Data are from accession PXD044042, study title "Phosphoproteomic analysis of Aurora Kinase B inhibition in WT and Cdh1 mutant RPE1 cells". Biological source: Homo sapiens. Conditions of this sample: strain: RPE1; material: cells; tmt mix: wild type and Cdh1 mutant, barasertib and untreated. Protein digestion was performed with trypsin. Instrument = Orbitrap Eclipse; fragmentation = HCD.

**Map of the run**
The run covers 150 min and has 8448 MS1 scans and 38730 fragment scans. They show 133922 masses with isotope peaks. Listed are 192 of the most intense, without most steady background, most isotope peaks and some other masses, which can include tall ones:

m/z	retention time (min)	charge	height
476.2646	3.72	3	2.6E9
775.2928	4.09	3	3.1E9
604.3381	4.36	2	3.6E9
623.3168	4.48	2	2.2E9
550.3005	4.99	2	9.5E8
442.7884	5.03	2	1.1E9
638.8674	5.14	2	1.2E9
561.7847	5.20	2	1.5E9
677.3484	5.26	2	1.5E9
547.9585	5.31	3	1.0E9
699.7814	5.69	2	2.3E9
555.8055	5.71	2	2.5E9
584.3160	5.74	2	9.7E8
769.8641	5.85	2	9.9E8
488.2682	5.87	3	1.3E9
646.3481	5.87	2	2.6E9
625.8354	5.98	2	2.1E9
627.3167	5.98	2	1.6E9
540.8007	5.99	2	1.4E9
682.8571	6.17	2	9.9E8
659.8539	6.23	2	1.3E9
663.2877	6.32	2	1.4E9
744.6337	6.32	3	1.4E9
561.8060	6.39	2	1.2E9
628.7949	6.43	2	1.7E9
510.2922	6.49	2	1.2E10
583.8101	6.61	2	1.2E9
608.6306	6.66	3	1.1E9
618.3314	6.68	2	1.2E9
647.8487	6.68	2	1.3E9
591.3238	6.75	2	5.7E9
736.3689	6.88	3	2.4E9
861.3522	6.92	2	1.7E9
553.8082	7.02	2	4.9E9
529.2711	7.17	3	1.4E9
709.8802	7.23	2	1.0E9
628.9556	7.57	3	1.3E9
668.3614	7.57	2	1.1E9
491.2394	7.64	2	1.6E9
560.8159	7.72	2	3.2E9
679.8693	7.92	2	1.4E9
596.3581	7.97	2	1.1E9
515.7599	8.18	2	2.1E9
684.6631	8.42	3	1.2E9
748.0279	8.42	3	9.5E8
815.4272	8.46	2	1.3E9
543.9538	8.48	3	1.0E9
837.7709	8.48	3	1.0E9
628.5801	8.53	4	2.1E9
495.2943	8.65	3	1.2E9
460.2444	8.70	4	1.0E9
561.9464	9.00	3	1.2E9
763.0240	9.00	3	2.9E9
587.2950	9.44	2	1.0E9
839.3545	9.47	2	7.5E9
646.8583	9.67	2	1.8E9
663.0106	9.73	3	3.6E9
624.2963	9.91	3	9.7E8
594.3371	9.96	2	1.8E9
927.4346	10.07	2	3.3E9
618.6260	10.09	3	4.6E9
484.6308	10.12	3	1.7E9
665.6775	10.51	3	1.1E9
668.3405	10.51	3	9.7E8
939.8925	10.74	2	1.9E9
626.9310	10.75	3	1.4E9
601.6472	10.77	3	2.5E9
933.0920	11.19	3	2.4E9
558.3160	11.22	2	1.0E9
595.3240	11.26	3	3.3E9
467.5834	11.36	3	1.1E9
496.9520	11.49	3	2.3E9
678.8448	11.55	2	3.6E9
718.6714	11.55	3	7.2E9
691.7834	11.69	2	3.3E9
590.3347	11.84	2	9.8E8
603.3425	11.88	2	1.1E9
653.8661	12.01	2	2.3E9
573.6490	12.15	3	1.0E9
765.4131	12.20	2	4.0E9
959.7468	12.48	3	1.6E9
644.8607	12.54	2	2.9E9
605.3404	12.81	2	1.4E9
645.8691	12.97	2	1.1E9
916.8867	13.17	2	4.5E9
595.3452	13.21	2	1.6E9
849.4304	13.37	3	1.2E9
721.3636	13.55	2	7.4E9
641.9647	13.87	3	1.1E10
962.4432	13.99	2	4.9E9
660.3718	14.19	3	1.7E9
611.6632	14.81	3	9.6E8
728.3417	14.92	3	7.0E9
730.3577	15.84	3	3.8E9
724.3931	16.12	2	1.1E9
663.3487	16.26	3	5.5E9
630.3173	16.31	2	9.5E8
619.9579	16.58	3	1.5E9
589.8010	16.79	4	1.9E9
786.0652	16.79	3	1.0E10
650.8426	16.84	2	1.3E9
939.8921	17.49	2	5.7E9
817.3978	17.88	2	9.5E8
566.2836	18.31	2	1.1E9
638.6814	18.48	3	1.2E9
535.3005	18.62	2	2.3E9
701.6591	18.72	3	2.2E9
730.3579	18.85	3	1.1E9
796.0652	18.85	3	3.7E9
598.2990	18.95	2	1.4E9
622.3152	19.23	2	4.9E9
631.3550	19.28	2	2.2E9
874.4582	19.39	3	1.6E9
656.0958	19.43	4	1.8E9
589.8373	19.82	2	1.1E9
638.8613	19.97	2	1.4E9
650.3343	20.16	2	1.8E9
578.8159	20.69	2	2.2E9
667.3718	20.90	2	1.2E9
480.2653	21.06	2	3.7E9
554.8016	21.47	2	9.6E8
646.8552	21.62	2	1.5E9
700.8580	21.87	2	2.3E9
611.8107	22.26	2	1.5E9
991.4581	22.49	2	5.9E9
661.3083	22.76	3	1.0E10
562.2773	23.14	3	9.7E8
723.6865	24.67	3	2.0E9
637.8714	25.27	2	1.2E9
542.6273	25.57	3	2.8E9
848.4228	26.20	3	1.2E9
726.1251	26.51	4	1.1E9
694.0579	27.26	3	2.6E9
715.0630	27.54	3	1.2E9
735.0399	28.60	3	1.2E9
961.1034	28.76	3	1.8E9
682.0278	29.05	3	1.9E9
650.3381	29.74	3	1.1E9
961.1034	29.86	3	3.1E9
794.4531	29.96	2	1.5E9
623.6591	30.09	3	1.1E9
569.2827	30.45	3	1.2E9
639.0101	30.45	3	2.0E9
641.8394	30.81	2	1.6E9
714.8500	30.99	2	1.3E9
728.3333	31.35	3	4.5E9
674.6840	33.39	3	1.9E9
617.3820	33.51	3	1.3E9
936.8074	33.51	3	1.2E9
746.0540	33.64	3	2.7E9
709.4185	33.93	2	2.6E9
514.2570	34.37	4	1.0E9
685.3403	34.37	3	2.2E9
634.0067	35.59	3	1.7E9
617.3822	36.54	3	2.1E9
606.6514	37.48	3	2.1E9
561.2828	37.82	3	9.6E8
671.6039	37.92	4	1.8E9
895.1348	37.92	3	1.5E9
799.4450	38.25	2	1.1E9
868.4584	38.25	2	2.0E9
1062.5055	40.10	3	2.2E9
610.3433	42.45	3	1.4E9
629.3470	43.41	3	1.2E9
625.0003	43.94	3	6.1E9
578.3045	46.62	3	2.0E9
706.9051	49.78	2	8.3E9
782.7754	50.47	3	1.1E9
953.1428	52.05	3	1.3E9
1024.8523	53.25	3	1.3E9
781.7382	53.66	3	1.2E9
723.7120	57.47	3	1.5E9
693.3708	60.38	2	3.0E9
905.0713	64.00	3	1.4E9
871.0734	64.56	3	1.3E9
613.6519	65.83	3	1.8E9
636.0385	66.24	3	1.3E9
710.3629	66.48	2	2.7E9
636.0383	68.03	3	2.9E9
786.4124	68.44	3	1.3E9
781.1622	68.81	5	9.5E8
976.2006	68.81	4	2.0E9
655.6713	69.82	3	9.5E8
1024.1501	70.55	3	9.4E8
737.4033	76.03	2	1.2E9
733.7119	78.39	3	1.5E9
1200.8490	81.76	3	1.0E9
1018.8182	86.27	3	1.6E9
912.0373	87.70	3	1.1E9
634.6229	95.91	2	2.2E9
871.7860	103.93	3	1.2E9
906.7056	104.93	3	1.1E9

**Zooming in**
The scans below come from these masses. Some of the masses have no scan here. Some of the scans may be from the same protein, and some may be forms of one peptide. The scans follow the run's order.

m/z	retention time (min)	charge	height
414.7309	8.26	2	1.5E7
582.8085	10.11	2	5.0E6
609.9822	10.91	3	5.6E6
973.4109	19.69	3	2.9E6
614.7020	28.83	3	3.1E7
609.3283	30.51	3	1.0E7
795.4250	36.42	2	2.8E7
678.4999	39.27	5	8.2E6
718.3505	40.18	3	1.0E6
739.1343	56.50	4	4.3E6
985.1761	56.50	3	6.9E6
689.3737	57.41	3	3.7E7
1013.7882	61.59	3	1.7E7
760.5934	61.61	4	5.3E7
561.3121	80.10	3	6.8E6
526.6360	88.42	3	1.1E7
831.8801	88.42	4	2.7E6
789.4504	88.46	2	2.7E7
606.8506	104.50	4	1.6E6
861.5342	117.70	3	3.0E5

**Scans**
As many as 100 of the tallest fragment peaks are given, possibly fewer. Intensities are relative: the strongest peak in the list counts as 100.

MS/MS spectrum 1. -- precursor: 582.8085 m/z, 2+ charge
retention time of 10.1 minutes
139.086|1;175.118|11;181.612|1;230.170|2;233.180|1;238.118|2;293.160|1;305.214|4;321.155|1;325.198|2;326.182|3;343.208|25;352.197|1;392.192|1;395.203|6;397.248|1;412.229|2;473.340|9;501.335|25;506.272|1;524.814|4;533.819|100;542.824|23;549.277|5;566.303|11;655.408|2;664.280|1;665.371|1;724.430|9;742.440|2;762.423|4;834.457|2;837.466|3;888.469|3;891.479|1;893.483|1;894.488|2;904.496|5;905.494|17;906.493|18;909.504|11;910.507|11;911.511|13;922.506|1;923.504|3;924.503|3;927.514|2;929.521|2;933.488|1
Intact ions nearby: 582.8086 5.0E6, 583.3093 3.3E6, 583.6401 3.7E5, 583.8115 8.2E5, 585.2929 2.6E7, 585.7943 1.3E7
Leading candidate: (+304.21)-PVPGS(+79.97)PAR (99%)
From: Rootletin (CROCC, Q5TZA2)
Matched peaks:
- y1, 175.118
- y3, 343.208
- y6, 664.280
- b2, 501.335
- b4, 655.408
- y3-H2O, 325.198
- y3-NH3, 326.182
- y4-H3PO4, 412.229
- y6-H3PO4, 566.303
- y7-H3PO4, 665.371
- b5-H3PO4, 724.430
- a2, 473.340
- p-H3PO4++, 533.819
- intact tag, 305.214

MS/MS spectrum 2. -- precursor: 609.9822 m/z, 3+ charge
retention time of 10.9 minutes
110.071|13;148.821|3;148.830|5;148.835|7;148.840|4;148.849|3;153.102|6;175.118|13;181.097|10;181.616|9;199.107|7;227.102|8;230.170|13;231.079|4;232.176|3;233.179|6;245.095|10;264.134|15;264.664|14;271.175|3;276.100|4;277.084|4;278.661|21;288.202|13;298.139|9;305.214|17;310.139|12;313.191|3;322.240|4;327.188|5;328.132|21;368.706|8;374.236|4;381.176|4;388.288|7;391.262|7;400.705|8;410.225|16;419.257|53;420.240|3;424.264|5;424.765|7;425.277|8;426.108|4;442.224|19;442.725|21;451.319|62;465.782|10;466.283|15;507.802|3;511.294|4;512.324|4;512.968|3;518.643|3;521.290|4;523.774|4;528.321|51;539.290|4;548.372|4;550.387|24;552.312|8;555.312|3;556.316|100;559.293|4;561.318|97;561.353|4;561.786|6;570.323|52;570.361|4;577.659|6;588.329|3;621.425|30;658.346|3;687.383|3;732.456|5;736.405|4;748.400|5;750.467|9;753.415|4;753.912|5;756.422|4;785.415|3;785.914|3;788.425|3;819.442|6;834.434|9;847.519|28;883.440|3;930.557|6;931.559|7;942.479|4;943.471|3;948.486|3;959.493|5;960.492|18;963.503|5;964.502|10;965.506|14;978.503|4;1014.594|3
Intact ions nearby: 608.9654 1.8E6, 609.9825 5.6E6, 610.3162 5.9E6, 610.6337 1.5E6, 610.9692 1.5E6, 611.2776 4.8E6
Leading candidate: (+304.21)-NHPM(+15.99)T(+79.97)PEAVK(+304.21) (99%)
From: Peroxisomal multifunctional enzyme type 2 (HSD17B4, P51659)
Matched peaks:
- y1, 451.319
- y2, 550.387
- y3, 621.425
- y4, 750.467
- y5, 847.519
- y5++, 424.264
- b1, 419.257
- b2, 556.316
- b2++, 278.661
- b3++, 327.188
- b4++, 400.705
- y4-H2O, 732.456
- y6-H3PO4, 930.557
- y6-H3PO4++, 465.782
- b2-NH3, 539.290
- b4-CH4SO, 736.405
- b5-H3PO4, 883.440
- b5-H3PO4++, 442.224
- a1, 391.262
- a2, 528.321
- int. PE-CO, 199.107
- int. PE, 227.102
- int. PM(+15.99), 245.095
- int. PEA, 298.139
- int. PM(+15.99)T(+79.97), 426.108
- H immonium, 110.071
- intact tag, 305.214
- b5-H3PO4++ isotope, 442.725
- y6-H3PO4 isotope, 931.559

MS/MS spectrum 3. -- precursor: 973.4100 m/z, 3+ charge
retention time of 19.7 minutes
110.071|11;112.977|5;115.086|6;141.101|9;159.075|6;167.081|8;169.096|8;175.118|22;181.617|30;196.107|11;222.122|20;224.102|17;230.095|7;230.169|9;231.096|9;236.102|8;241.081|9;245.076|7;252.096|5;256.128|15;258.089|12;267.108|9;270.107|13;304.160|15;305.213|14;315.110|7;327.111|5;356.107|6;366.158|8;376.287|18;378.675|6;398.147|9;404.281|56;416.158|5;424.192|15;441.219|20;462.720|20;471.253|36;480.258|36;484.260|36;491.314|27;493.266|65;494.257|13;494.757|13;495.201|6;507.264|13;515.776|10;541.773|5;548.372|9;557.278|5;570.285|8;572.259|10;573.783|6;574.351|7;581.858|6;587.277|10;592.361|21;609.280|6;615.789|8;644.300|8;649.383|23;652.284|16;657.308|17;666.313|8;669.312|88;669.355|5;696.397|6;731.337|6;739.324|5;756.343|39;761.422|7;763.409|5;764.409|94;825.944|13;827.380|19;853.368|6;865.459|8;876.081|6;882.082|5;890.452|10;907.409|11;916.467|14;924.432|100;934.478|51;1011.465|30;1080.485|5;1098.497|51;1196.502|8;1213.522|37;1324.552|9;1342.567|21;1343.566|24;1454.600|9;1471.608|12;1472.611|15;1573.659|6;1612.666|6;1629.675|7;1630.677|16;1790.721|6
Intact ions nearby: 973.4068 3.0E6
Leading candidate: (+304.21)-VSTGDTS(+79.97)PC(+57.02)GTEEDSSPASPMHER (98%)
From: Uncharacterized protein KIAA0930 (KIAA0930, Q6ICG6)
Matched peaks:
- y1, 175.118
- y2, 304.160
- y3, 441.219
- y4, 572.259
- y5, 669.312
- y6, 756.343
- y6++, 378.675
- y7, 827.380
- y8, 924.432
- y8++, 462.720
- y9, 1011.465
- y10, 1098.497
- y11, 1213.522
- y12, 1342.567
- y13, 1471.608
- y15, 1629.675
- b1, 404.281
- b2, 491.314
- b3, 592.361
- b4, 649.383
- b5, 764.409
- b6, 865.459
- y3-NH3, 424.192
- y5-NH3, 652.284
- y6-NH3, 739.324
- y8-NH3, 907.409
- y10-H2O, 1080.485
- y11-NH3, 1196.502
- y12-H2O, 1324.552
- b3-H2O, 574.351
- b7-H3PO4, 934.478
- a1, 376.287
- int. PA-CO, 141.101
- int. TG, 159.075
- int. PA, 169.096
- int. PC(+57.02)-CO, 230.095
- int. TE, 231.096
- int. ED, 245.076
- int. SPA, 256.128
- int. PC(+57.02), 258.089
- int. HE, 267.108
- int. PC(+57.02)G, 315.110
- int. PMH, 366.158
- int. MHE, 398.147
- int. PC(+57.02)GT, 416.158
- int. PMHE, 495.201
- H immonium, 110.071
- intact tag, 305.213
- y12 isotope, 1343.566
- y13 isotope, 1472.611

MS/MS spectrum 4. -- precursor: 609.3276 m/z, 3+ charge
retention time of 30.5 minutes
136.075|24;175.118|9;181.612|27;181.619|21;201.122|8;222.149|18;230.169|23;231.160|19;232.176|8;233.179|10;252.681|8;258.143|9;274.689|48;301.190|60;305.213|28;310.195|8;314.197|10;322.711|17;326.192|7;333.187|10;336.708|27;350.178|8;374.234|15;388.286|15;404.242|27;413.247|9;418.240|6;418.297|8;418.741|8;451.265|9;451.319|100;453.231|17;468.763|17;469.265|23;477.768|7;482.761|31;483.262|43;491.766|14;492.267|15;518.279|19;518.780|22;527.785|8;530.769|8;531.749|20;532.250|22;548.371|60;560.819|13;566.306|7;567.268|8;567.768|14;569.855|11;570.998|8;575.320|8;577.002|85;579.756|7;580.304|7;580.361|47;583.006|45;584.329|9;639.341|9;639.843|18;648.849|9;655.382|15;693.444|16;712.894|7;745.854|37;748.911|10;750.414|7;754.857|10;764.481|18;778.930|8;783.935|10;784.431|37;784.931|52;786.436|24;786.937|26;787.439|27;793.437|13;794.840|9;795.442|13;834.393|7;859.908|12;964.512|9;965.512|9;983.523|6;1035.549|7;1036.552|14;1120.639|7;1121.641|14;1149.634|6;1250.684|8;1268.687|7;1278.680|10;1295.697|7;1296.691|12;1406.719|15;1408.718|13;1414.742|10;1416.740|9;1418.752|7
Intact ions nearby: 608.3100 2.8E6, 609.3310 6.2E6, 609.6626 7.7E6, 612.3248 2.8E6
Leading candidate: (+304.21)-RAS(+79.97)AYEALEK(+304.21) (99%)
From: Mitochondrial import receptor subunit TOM34 (TOMM34, Q15785)
Matched peaks:
- y1, 451.319
- y2, 580.361
- y3, 693.444
- y4, 764.481
- b1++, 231.160
- b3++, 350.178
- b6++, 531.749
- b7++, 567.268
- y4-NH3++, 374.234
- b3-H3PO4++, 301.190
- b4-H3PO4++, 336.708
- b5-H3PO4++, 418.240
- b6-H3PO4, 964.512
- b6-H3PO4++, 482.761
- b7-H3PO4, 1035.549
- b7-H3PO4++, 518.279
- b9-H3PO4++, 639.341
- Y immonium, 136.075
- intact tag, 305.213
- b7-H3PO4++ isotope, 518.780
- b6++ isotope, 532.250
- b6-H3PO4 isotope, 965.512

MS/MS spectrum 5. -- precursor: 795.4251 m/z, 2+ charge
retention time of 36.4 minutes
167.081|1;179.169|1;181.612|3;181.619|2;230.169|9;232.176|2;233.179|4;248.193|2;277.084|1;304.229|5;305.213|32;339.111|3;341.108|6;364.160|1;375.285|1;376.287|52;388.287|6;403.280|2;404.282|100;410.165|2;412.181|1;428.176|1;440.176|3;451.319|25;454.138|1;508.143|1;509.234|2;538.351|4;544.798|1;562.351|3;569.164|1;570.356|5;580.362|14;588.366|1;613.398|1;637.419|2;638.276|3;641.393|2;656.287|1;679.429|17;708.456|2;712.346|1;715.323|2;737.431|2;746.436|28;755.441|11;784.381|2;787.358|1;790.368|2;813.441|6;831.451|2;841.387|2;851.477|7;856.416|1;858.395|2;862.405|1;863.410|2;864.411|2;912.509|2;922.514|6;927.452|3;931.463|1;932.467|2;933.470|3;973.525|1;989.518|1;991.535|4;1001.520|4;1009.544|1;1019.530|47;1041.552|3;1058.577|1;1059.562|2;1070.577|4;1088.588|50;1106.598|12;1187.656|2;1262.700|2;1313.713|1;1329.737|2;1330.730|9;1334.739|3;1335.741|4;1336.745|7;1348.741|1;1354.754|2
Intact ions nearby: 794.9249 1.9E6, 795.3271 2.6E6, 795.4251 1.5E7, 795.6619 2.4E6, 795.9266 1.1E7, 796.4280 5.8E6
Leading candidate: (+304.21)-VPS(+79.97)AGDVEK(+304.21) (99%)
From: Mitochondrial import receptor subunit TOM34 (TOMM34, Q15785)
Matched peaks:
- y1, 451.319
- y2, 580.362
- y3, 679.429
- y5, 851.477
- y6, 922.514
- b1, 404.282
- y2-H2O, 562.351
- y7-H3PO4, 991.535
- y8-H3PO4, 1088.588
- y8-H3PO4++, 544.798
- b3-H3PO4, 570.356
- b4-H3PO4, 641.393
- b6-H3PO4, 813.441
- b7-H3PO4, 912.509
- b8-H3PO4, 1041.552
- a1, 376.287
- p-H3PO4++, 746.436
- int. PS(+79.97)AGD, 508.143
- intact tag, 305.213

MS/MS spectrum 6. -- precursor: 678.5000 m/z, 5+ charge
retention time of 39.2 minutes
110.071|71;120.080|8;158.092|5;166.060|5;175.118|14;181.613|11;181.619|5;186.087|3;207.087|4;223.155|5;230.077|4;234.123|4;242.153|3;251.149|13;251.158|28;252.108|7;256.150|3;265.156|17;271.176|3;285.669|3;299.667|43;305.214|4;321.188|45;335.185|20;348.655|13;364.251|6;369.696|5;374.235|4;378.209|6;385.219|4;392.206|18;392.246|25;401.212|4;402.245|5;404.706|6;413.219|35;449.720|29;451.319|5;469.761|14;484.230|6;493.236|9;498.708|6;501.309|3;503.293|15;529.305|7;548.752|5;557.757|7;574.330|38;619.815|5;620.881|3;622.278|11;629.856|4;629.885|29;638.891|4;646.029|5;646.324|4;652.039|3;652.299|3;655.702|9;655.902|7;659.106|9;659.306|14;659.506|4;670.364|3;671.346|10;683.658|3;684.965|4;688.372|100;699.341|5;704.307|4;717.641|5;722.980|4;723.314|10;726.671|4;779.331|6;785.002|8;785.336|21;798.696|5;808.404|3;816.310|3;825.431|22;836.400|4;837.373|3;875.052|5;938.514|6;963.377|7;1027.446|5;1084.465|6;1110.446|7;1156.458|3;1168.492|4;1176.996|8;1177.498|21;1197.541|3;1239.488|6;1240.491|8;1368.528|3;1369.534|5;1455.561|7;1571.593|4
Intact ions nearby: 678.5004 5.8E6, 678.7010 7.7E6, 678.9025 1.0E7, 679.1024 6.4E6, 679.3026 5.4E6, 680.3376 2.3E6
Leading candidate: (+304.21)-SHS(+79.97)ANDSEEFFREDDGGADLHNATNLR (99%)
From: Uncharacterized protein KIAA0930 (KIAA0930, Q6ICG6)
Matched peaks:
- y1, 175.118
- y3, 402.245
- y4, 503.293
- y5, 574.330
- y6, 688.372
- y7, 825.431
- y7++, 413.219
- y8, 938.514
- y8++, 469.761
- y12++, 619.815
- b1, 392.246
- b2, 529.305
- b2++, 265.156
- b3++, 348.655
- b6++, 498.708
- y1-NH3, 158.092
- y2-NH3, 271.176
- y3-NH3, 385.219
- y6-H2O, 670.364
- y6-NH3, 671.346
- y7-NH3, 808.404
- y7-NH3++, 404.706
- b2-H2O++, 256.150
- b3-H3PO4++, 299.667
- b4-H3PO4++, 335.185
- b5-H3PO4++, 392.206
- b6-H3PO4++, 449.720
- b7-H3PO4++, 493.236
- b8-H3PO4++, 557.757
- b9-H3PO4++, 622.278
- b19-H3PO4++, 1176.996
- a1, 364.251
- a2, 501.309
- int. AN, 186.087
- int. LH-CO, 223.155
- int. ND, 230.077
- int. LH, 251.149
- int. HN, 252.108
- H immonium, 110.071
- F immonium, 120.080
- intact tag, 305.214
- b19-H3PO4++ isotope, 1177.498

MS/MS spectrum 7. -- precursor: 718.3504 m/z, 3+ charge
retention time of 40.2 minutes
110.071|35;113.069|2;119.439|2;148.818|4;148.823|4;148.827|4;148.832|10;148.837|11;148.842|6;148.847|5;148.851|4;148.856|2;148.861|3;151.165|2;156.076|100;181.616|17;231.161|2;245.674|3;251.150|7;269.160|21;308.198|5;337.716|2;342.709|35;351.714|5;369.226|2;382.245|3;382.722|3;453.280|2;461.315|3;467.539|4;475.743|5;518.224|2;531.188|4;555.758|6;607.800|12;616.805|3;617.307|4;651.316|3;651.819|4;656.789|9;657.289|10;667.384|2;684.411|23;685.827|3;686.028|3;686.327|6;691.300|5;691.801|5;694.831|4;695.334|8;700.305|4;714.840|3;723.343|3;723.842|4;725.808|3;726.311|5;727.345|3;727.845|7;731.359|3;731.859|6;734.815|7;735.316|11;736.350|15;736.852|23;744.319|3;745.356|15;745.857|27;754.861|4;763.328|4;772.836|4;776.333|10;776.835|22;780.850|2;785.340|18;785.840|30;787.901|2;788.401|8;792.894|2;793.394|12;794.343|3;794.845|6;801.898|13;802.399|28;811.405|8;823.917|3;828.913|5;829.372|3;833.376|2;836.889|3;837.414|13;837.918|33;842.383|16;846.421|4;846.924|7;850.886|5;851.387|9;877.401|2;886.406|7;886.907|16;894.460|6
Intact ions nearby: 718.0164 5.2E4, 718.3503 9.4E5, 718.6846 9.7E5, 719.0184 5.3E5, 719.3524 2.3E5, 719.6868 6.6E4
Leading candidate: (+304.21)-RGPS(+79.97)PAC(+57.02)SDSSTLALIH (99%)
From: Rootletin (CROCC, Q5TZA2)
Matched peaks:
- y1, 156.076
- y2, 269.160
- y3, 382.245
- y4, 453.280
- y13++, 686.327
- b1, 461.315
- b1++, 231.161
- b3++, 308.198
- b6++, 475.743
- b7++, 555.758
- b9++, 656.789
- b10++, 700.305
- b12++, 794.343
- b13++, 850.886
- b14++, 886.406
- y2-H2O, 251.150
- b4-H3PO4, 684.411
- b4-H3PO4++, 342.709
- b9-H3PO4++, 607.800
- b10-H3PO4++, 651.316
- b10-H2O++, 691.300
- b11-H3PO4++, 694.831
- b11-H2O++, 734.815
- b12-H3PO4++, 745.356
- b12-H2O++, 785.340
- b13-H3PO4++, 801.898
- b14-H3PO4++, 837.414
- b14-H2O++, 877.401
- int. PAC(+57.02)SD, 531.188
- H immonium, 110.071
- b10-H3PO4++ isotope, 651.819
- b9++ isotope, 657.289
- b10-H2O++ isotope, 691.801
- b11-H2O++ isotope, 735.316
- b12-H2O++ isotope, 785.840
- b13++ isotope, 851.387

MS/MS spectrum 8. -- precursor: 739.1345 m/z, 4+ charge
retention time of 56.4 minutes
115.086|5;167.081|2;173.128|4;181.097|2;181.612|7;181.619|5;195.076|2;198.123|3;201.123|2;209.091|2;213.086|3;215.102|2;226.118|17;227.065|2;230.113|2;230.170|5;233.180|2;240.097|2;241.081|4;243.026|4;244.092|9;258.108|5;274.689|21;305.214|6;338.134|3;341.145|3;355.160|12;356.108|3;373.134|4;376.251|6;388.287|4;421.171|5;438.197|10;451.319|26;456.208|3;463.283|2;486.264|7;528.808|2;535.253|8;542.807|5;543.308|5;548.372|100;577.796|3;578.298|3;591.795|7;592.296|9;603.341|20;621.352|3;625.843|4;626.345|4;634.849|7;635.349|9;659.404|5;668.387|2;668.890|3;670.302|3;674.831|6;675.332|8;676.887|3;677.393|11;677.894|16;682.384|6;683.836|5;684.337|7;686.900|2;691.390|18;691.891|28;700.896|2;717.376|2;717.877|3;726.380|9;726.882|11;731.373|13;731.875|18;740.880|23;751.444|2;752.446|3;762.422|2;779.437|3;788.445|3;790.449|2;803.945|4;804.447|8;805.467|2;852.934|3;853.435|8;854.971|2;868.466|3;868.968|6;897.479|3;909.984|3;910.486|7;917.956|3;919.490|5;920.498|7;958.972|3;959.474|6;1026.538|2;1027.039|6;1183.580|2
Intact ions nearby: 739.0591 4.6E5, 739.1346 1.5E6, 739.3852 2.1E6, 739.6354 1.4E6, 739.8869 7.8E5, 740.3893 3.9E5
Leading candidate: (+304.21)-ASAS(+79.97)PDRIPSLPQETVDQEPK(+304.21) (98%)
From: Polycomb group protein ASXL1 (ASXL1, Q8IXJ9)
Matched peaks:
- y1, 451.319
- y2, 548.372
- y2++, 274.689
- y4, 805.467
- y5, 920.498
- b1, 376.251
- b2, 463.283
- b7++, 535.253
- b8++, 591.795
- b10++, 683.836
- b13++, 852.934
- y3-H2O, 659.404
- y4-NH3, 788.445
- b4-H3PO4, 603.341
- b7-H3PO4++, 486.264
- b8-H3PO4++, 542.807
- b10-H3PO4++, 634.849
- b10-H2O++, 674.831
- b11-H3PO4++, 691.390
- b11-H2O++, 731.373
- b13-H3PO4++, 803.945
- b14-H3PO4++, 868.466
- b15-H2O++, 958.972
- b15-NH3++, 959.474
- int. SL-CO, 173.128
- int. PQ-CO, 198.123
- int. SL, 201.123
- int. PD, 213.086
- int. VD, 215.102
- int. PQ, 226.118
- int. QE-CO, 230.113
- int. QE-H2O, 240.097
- int. DQ, 244.092
- int. QE, 258.108
- int. PQE, 355.160
- int. DQE, 373.134
- int. PQET, 456.208
- int. PQETVD, 670.302
- intact tag, 305.214
- b8-H3PO4++ isotope, 543.308
- b8++ isotope, 592.296
- b10-H3PO4++ isotope, 635.349
- b10-H2O++ isotope, 675.332
- b10++ isotope, 684.337
- b11-H3PO4++ isotope, 691.891
- b11-H2O++ isotope, 731.875
- b13-H3PO4++ isotope, 804.447
- b14-H3PO4++ isotope, 868.968

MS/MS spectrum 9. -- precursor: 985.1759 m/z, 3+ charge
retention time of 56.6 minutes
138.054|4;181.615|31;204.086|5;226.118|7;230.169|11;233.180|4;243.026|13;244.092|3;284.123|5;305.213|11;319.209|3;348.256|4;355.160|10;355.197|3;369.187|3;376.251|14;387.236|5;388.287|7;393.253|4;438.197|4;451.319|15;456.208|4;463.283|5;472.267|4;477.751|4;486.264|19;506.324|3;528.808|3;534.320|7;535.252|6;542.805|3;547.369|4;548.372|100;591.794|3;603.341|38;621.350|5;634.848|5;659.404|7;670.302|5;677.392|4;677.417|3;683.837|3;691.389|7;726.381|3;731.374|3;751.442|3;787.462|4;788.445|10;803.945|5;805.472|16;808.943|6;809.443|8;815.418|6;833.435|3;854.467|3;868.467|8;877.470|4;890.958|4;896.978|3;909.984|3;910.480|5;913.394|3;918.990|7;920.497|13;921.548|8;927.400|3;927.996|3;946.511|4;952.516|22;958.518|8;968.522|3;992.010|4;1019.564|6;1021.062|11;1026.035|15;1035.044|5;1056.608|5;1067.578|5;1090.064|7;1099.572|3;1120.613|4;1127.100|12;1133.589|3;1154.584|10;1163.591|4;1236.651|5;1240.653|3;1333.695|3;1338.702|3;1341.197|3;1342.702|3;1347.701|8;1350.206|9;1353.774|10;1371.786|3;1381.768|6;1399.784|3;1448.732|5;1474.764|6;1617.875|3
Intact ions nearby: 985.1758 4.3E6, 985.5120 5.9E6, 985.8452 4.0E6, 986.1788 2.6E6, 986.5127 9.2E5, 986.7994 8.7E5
The same neutral mass as scan 8, at another charge and at about the same time. Recurring here: that scan's b2, b7++, b8++, b10++, y1, y2, y4 and y5.
Leading candidate: (+304.21)-ASAS(+79.97)PDRIPSLPQETVDQEPK(+304.21) (99%)
From: Polycomb group protein ASXL1 (ASXL1, Q8IXJ9)
Matched peaks:
- y1, 451.319
- y2, 548.372
- y3, 677.417
- y4, 805.472
- y5, 920.497
- y6, 1019.564
- y7, 1120.613
- y10, 1474.764
- y15++, 1021.062
- y17++, 1127.100
- b1, 376.251
- b2, 463.283
- b3, 534.320
- b6, 913.394
- b7++, 535.252
- b8++, 591.794
- b10++, 683.837
- y3-H2O, 659.404
- y4-H2O, 787.462
- y4-NH3, 788.445
- y13-H2O++, 877.470
- y20-H3PO4++, 1240.653
- b4-H3PO4, 603.341
- b6-H3PO4, 815.418
- b7-H3PO4++, 486.264
- b8-H3PO4++, 542.805
- b10-H3PO4++, 634.848
- b11-H3PO4, 1381.768
- b11-H3PO4++, 691.389
- b11-H2O++, 731.374
- b13-H3PO4++, 803.945
- b14-H3PO4++, 868.467
- b15-H3PO4++, 918.990
- b16-H3PO4++, 968.522
- b17-H3PO4++, 1026.035
- b18-H3PO4++, 1090.064
- b19-H3PO4++, 1154.584
- a1, 348.256
- a3, 506.324
- p-H3PO4+++, 952.516
- int. PQ, 226.118
- int. DQ, 244.092
- int. PQE, 355.160
- int. PDR, 369.187
- int. PQET, 456.208
- int. PQETVD, 670.302
- intact tag, 305.213

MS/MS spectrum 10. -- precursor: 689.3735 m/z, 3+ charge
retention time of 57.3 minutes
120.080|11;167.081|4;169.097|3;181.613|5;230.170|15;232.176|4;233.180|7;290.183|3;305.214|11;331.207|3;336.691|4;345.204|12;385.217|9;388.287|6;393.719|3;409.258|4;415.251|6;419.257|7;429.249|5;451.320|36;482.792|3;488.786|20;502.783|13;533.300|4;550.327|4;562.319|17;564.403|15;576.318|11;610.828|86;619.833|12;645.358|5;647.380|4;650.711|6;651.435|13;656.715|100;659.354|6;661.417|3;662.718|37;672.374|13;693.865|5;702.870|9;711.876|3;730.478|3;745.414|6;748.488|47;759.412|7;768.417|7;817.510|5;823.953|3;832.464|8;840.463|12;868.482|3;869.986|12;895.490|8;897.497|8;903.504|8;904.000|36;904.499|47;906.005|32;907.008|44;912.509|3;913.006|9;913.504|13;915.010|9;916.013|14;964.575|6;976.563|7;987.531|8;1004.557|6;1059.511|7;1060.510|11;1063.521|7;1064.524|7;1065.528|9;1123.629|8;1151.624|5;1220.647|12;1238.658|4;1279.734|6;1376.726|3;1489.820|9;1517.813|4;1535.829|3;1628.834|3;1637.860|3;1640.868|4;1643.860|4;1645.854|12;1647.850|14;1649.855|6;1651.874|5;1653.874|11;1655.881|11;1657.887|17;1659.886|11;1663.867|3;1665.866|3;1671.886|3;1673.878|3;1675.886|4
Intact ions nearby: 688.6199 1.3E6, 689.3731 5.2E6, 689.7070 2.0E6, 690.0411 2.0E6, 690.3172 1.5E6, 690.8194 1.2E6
Leading candidate: (+304.21)-NNRPAFFS(+79.97)PSLK(+304.21) (99%)
From: Uncharacterized protein KIAA0930 (KIAA0930, Q6ICG6)
Matched peaks:
- y1, 451.320
- y2, 564.403
- y3, 651.435
- y4, 748.488
- y11, 1647.850
- b1, 419.257
- b2, 533.300
- b3++, 345.204
- b5++, 429.249
- b6, 1004.557
- b6++, 502.783
- b7, 1151.624
- b7++, 576.318
- y4-H2O, 730.478
- y5-H3PO4, 817.510
- y5-H3PO4++, 409.258
- y6-H3PO4, 964.575
- y6-H3PO4++, 482.792
- y9-H3PO4, 1279.734
- b3-NH3, 672.374
- b3-NH3++, 336.691
- b4-NH3++, 385.217
- b5-NH3, 840.463
- b6-NH3, 987.531
- b8-H3PO4, 1220.647
- b8-H3PO4++, 610.828
- b9-H3PO4++, 659.354
- b10-H3PO4++, 702.870
- b11-H3PO4, 1517.813
- b11-H3PO4++, 759.412
- a6, 976.563
- a7, 1123.629
- p-H3PO4+++, 656.715
- int. PA, 169.097
- F immonium, 120.080
- intact tag, 305.214

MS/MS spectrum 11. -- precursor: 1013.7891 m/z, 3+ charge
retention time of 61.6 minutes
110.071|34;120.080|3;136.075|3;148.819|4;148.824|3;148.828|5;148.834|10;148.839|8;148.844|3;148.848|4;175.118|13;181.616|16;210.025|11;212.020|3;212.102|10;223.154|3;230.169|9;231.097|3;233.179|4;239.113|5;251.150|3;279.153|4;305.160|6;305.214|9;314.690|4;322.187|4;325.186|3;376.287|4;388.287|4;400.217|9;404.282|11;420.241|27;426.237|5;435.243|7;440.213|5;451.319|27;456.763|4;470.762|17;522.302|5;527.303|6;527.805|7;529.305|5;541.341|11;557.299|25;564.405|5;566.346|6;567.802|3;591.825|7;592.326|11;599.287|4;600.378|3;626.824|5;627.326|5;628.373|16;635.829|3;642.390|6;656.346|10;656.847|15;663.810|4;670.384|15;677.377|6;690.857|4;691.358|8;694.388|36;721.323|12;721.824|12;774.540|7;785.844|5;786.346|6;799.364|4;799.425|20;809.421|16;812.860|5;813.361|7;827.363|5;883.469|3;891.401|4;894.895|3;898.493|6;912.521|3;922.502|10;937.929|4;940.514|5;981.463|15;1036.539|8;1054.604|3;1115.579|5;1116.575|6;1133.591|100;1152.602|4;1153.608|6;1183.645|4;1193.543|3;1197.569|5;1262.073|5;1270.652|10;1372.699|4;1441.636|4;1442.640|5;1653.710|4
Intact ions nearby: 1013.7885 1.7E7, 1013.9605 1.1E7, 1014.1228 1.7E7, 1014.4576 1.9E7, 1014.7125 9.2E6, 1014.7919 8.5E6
Leading candidate: (+304.21)-DHIEVS(+79.97)DDEDETHPNIDTASLFR (99%)
From: Hsp90 co-chaperone Cdc37 (CDC37, Q16543)
Matched peaks:
- y1, 175.118
- y2, 322.187
- y4, 522.302
- y6, 694.388
- y7, 809.421
- y8, 922.502
- y9, 1036.539
- y10, 1133.591
- y11, 1270.652
- y11++, 635.829
- b1, 420.241
- b2, 557.299
- b2++, 279.153
- b3, 670.384
- b4, 799.425
- b4++, 400.217
- b5, 898.493
- y2-NH3, 305.160
- y10-H2O, 1115.579
- y10-NH3, 1116.575
- y11-H2O++, 626.824
- b8-H3PO4, 1197.569
- b8-H3PO4++, 599.287
- b9-H3PO4++, 663.810
- b10-H3PO4, 1441.636
- b10-H3PO4++, 721.323
- b11-H3PO4++, 785.844
- a2, 529.305
- a3, 642.390
- int. PN, 212.102
- int. HI-CO, 223.154
- int. ET, 231.097
- int. TH, 239.113
- int. HI, 251.150
- int. PNI, 325.186
- int. PNID, 440.213
- H immonium, 110.071
- F immonium, 120.080
- intact tag, 305.214
- y11-H2O++ isotope, 627.326
- b10-H3PO4++ isotope, 721.824
- b11-H3PO4++ isotope, 786.346
- b10-H3PO4 isotope, 1442.640

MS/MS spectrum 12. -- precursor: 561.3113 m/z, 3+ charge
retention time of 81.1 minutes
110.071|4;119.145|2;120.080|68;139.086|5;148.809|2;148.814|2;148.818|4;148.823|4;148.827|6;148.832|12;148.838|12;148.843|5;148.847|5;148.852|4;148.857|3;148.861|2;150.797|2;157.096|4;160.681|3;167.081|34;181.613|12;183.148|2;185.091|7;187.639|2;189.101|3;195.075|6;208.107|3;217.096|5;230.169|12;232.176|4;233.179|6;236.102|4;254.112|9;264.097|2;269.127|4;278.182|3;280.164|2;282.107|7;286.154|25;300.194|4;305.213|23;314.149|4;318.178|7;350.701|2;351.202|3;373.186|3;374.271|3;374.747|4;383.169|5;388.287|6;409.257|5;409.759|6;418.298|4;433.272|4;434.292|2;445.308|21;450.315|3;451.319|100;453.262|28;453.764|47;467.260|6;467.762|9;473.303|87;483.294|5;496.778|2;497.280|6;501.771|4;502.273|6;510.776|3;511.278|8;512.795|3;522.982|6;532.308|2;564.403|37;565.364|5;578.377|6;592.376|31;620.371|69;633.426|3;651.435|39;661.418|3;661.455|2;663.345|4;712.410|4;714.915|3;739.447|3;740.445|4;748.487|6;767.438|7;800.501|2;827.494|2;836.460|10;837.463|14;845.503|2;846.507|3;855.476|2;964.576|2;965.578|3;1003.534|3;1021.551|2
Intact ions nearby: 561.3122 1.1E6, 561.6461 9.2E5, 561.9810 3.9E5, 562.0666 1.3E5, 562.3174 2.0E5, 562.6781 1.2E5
Against scan 10, this peptide measures about 384.19 Da lighter. Shared peaks include scan 10's y1, y2, y3 and y4. Moved by the same mass: scan 10's b6 to 620.371 (b3 here), b7 to 767.438 (b4 here).
Leading candidate: (+304.21)-PAFFS(+79.97)PSLK(+304.21) (99%)
From: Uncharacterized protein KIAA0930 (KIAA0930, Q6ICG6)
Matched peaks:
- y1, 451.319
- y2, 564.403
- y3, 651.435
- y4, 748.487
- y4++, 374.747
- b2, 473.303
- b3, 620.371
- b4, 767.438
- y1-NH3, 434.292
- y3-H2O, 633.426
- y5-H3PO4++, 409.257
- y6-H3PO4, 964.576
- b5-H3PO4, 836.460
- a1, 374.271
- a2, 445.308
- a3, 592.376
- a4, 739.447
- int. PS-CO, 157.096
- int. PS-H2O, 167.081
- int. PS, 185.091
- F immonium, 120.080
- intact tag, 305.213

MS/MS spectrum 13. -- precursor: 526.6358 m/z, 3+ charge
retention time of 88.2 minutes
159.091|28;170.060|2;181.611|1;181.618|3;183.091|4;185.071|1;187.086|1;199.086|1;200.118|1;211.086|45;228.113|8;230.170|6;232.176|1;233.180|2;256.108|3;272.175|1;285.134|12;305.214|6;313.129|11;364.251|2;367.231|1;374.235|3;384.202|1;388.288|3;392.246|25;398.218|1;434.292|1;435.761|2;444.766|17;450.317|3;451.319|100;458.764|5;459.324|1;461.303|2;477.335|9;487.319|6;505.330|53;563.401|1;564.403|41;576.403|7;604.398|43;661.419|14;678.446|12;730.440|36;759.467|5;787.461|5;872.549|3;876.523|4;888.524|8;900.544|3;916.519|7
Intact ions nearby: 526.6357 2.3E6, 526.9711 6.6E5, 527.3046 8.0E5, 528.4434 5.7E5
Leading candidate: (+304.21)-SLVGS(+79.97)WLK(+304.21) (99%)
From: Uncharacterized protein KIAA0930 (KIAA0930, Q6ICG6)
Matched peaks:
- y1, 451.319
- y2, 564.403
- b1, 392.246
- b2, 505.330
- b3, 604.398
- b4, 661.419
- y1-NH3, 434.292
- y3-NH3++, 367.231
- y5-H3PO4, 876.523
- b2-H2O, 487.319
- b5-H3PO4, 730.440
- b6-H3PO4, 916.519
- a1, 364.251
- a2, 477.335
- a3, 576.403
- W immonium, 159.091
- intact tag, 305.214

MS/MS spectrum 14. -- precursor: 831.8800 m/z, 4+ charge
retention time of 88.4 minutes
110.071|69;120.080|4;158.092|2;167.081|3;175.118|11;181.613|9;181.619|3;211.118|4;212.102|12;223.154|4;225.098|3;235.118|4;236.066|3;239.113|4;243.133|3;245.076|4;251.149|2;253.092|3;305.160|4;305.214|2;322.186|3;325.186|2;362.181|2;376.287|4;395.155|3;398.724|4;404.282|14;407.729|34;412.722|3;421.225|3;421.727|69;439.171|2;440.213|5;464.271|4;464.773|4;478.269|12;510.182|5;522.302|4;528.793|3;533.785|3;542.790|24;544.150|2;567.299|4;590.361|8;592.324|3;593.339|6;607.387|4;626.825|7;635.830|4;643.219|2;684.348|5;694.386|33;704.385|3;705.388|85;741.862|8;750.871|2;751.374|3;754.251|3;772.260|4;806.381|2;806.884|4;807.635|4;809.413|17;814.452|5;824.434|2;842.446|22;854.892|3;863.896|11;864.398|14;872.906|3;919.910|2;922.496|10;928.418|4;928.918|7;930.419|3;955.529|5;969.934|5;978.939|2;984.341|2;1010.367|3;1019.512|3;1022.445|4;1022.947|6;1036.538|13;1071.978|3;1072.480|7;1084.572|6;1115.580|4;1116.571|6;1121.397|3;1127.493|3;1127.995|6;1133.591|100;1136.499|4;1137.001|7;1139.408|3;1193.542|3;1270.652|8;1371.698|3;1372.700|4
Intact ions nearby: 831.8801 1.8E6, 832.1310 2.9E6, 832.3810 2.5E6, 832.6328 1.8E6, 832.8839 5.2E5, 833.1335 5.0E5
Against scan 11, this peptide measures about 285.15 Da heavier. Recurring here: that scan's y4, y6, y7, y8, y9, y10, y11 and y11++. Moved by the same mass, divided by the ion's charge: that scan's b1 to 705.388 (b3 here), b2 to 842.446 (b4 here), b2++ to 421.727 (b4++ here), b3 to 955.529 (b5 here), b4 to 1084.572 (b6 here).
Leading candidate: (+304.21)-VWDHIEVS(+79.97)DDEDETHPNIDTASLFR (99%)
From: Hsp90 co-chaperone Cdc37 (CDC37, Q16543)
Matched peaks:
- y1, 175.118
- y2, 322.186
- y4, 522.302
- y5, 593.339
- y6, 694.386
- y7, 809.413
- y8, 922.496
- y9, 1036.538
- y10, 1133.591
- y10++, 567.299
- y11, 1270.652
- y11++, 635.830
- y12, 1371.698
- y13++, 750.871
- y15++, 872.906
- y16++, 930.419
- b1, 404.282
- b2, 590.361
- b3, 705.388
- b4, 842.446
- b4++, 421.727
- b5, 955.529
- b5++, 478.269
- b6, 1084.572
- b6++, 542.790
- b7++, 592.324
- y1-NH3, 158.092
- y2-NH3, 305.160
- y9-NH3, 1019.512
- y10-H2O, 1115.580
- y10-NH3, 1116.571
- y15-NH3++, 864.398
- y18-H3PO4++, 1022.445
- y19-H3PO4++, 1071.978
- y20-H3PO4++, 1136.499
- b4-H2O, 824.434
- b4-H2O++, 412.722
- b6-H2O++, 533.785
- b9-H3PO4++, 684.348
- b10-H3PO4++, 741.862
- b11-H3PO4++, 806.381
- b12-H3PO4++, 863.896
- b13-H3PO4++, 928.418
- b14-H3PO4++, 978.939
- a1, 376.287
- a4, 814.452
- int. TH-CO, 211.118
- int. PN, 212.102
- int. HI-CO, 223.154
- int. DH-CO, 225.098
- int. HP, 235.118
- int. TH, 239.113
- int. IE, 243.133
- int. DE, 245.076
- int. HI, 251.149
- int. DH, 253.092
- int. PNI, 325.186
- int. WDH, 439.171
- int. PNID, 440.213
- H immonium, 110.071
- F immonium, 120.080
- intact tag, 305.214
- y13++ isotope, 751.374
- b11-H3PO4++ isotope, 806.884
- b13-H3PO4++ isotope, 928.918
- y18-H3PO4++ isotope, 1022.947
- y19-H3PO4++ isotope, 1072.480
- y20-H3PO4++ isotope, 1137.001
- y12 isotope, 1372.700

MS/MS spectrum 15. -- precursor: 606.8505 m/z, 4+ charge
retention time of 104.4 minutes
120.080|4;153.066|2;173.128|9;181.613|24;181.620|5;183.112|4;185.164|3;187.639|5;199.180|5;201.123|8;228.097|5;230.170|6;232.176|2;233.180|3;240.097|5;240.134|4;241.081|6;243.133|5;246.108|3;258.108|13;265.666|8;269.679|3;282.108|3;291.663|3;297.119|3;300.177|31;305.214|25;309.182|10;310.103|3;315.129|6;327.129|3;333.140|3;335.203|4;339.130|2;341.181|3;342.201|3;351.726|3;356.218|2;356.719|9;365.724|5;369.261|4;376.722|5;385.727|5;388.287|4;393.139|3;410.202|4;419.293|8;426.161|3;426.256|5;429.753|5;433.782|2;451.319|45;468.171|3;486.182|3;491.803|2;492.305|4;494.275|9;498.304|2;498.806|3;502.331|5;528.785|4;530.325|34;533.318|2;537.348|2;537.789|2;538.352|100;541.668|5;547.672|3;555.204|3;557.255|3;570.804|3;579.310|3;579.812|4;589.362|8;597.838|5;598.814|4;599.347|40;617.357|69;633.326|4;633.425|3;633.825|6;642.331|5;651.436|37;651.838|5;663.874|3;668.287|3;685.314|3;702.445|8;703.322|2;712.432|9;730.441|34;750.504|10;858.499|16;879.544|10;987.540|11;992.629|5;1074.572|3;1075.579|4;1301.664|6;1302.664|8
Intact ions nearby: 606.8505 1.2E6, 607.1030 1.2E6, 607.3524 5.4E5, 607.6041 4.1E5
Leading candidate: (+304.21)-PQSIQESTGSIIEVLSK(+304.21) (99%)
From: Peroxisomal multifunctional enzyme type 2 (HSD17B4, P51659)
Matched peaks:
- y1, 451.319
- y2, 538.352
- y2++, 269.679
- y3, 651.436
- y4, 750.504
- y5, 879.544
- y6, 992.629
- b2, 530.325
- b3, 617.357
- b4, 730.441
- b5, 858.499
- b6, 987.540
- b7, 1074.572
- y3-H2O, 633.425
- b3-H2O, 599.347
- b4-H2O, 712.432
- b10-H2O, 1301.664
- a2, 502.331
- a3, 589.362
- a4, 702.445
- int. SI-CO, 173.128
- int. SI-H2O, 183.112
- int. SI, 201.123
- int. STG-H2O, 228.097
- int. QE-H2O, 240.097
- int. IE, 243.133
- int. STG, 246.108
- int. QE, 258.108
- int. STGS, 333.140
- int. IEV, 342.201
- int. IIE, 356.218
- intact tag, 305.214
- b7 isotope, 1075.579
- b10-H2O isotope, 1302.664

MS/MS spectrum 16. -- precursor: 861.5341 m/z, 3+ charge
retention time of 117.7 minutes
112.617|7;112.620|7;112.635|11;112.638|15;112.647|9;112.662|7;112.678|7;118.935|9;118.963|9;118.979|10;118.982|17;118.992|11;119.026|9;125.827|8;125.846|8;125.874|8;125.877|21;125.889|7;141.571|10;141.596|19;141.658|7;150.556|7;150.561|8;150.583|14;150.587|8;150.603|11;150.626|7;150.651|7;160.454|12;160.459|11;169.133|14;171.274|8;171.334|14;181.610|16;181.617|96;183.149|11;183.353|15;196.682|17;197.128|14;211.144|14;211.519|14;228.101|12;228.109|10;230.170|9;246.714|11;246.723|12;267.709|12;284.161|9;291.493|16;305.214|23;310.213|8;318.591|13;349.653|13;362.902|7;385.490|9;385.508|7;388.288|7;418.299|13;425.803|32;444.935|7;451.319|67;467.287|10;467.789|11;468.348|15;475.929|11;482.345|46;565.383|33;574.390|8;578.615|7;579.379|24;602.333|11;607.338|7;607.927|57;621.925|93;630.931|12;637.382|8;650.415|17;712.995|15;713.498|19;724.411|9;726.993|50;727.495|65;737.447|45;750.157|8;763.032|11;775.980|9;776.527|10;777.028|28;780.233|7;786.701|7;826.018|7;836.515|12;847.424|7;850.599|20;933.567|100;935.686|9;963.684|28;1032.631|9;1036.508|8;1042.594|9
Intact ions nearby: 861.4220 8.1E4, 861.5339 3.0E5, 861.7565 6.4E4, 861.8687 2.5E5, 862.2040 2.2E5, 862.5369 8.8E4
Leading candidate: (+304.21)-LK(+304.21)LPS(+79.97)IPLVPVSAQK(+304.21) (99%)
From: Mitochondrial import receptor subunit TOM34 (TOMM34, Q15785)
Matched peaks:
- y1, 451.319
- y2, 579.379
- y3, 650.415
- y4, 737.447
- y5, 836.515
- y6, 933.567
- y6++, 467.287
- y7, 1032.631
- b1, 418.299
- b2, 850.599
- b2++, 425.803
- b3, 963.684
- b3++, 482.345
- b8++, 775.980
- b5-H3PO4++, 565.383
- b6-H3PO4++, 621.925
- b8-H3PO4++, 726.993
- b9-H3PO4++, 776.527
- a3, 935.686
- int. PVS, 284.161
- int. PLV, 310.213
- intact tag, 305.214
- y6++ isotope, 467.789
- b8-H3PO4++ isotope, 727.495

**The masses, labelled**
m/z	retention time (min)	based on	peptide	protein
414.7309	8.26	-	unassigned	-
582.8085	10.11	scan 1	(+304.21)-PVPGS(+79.97)PAR	CROCC
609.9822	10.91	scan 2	(+304.21)-NHPM(+15.99)T(+79.97)PEAVK(+304.21)	HSD17B4
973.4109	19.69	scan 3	(+304.21)-VSTGDTS(+79.97)PC(+57.02)GTEEDSSPASPMHER	KIAA0930
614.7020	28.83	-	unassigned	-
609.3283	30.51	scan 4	(+304.21)-RAS(+79.97)AYEALEK(+304.21)	TOMM34
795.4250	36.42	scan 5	(+304.21)-VPS(+79.97)AGDVEK(+304.21)	TOMM34
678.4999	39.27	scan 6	(+304.21)-SHS(+79.97)ANDSEEFFREDDGGADLHNATNLR	KIAA0930
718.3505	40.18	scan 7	(+304.21)-RGPS(+79.97)PAC(+57.02)SDSSTLALIH	CROCC
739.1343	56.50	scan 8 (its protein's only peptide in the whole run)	(+304.21)-ASAS(+79.97)PDRIPSLPQETVDQEPK(+304.21)	ASXL1 (rests on one peptide)
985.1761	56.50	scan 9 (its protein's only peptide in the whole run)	(+304.21)-ASAS(+79.97)PDRIPSLPQETVDQEPK(+304.21)	ASXL1 (rests on one peptide)
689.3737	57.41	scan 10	(+304.21)-NNRPAFFS(+79.97)PSLK(+304.21)	KIAA0930
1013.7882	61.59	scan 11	(+304.21)-DHIEVS(+79.97)DDEDETHPNIDTASLFR	CDC37
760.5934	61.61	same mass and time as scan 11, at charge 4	(+304.21)-DHIEVS(+79.97)DDEDETHPNIDTASLFR	CDC37
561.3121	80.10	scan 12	(+304.21)-PAFFS(+79.97)PSLK(+304.21)	KIAA0930
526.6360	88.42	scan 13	(+304.21)-SLVGS(+79.97)WLK(+304.21)	KIAA0930
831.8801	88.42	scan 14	(+304.21)-VWDHIEVS(+79.97)DDEDETHPNIDTASLFR	CDC37
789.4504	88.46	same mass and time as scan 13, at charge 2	(+304.21)-SLVGS(+79.97)WLK(+304.21)	KIAA0930
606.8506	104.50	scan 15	(+304.21)-PQSIQESTGSIIEVLSK(+304.21)	HSD17B4
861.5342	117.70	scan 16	(+304.21)-LK(+304.21)LPS(+79.97)IPLVPVSAQK(+304.21)	TOMM34

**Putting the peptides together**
- Scans 1 and 7: 2 peptides of Rootletin (CROCC, Q5TZA2). These scans cover residues 509-525 and 1456-1463 of its 2017 residues.
- Scans 2 and 15: 2 peptides of Peroxisomal multifunctional enzyme type 2 (HSD17B4, P51659). These scans cover residues 261-270 and 285-301 of its 736 residues.
- Scans 3, 6, 10, 12 and 13: 5 peptides of Uncharacterized protein KIAA0930 (KIAA0930, Q6ICG6). These scans cover residues 261-284, 297-308, 322-348 and 358-365 of its 404 residues.
- Scans 4, 5 and 16: 3 peptides of Mitochondrial import receptor subunit TOM34 (TOMM34, Q15785). These scans cover residues 91-100, 142-156 and 184-192 of its 309 residues.
- Scans 11 and 14: 2 peptides of Hsp90 co-chaperone Cdc37 (CDC37, Q16543). These scans cover residues 6-30 of its 378 residues.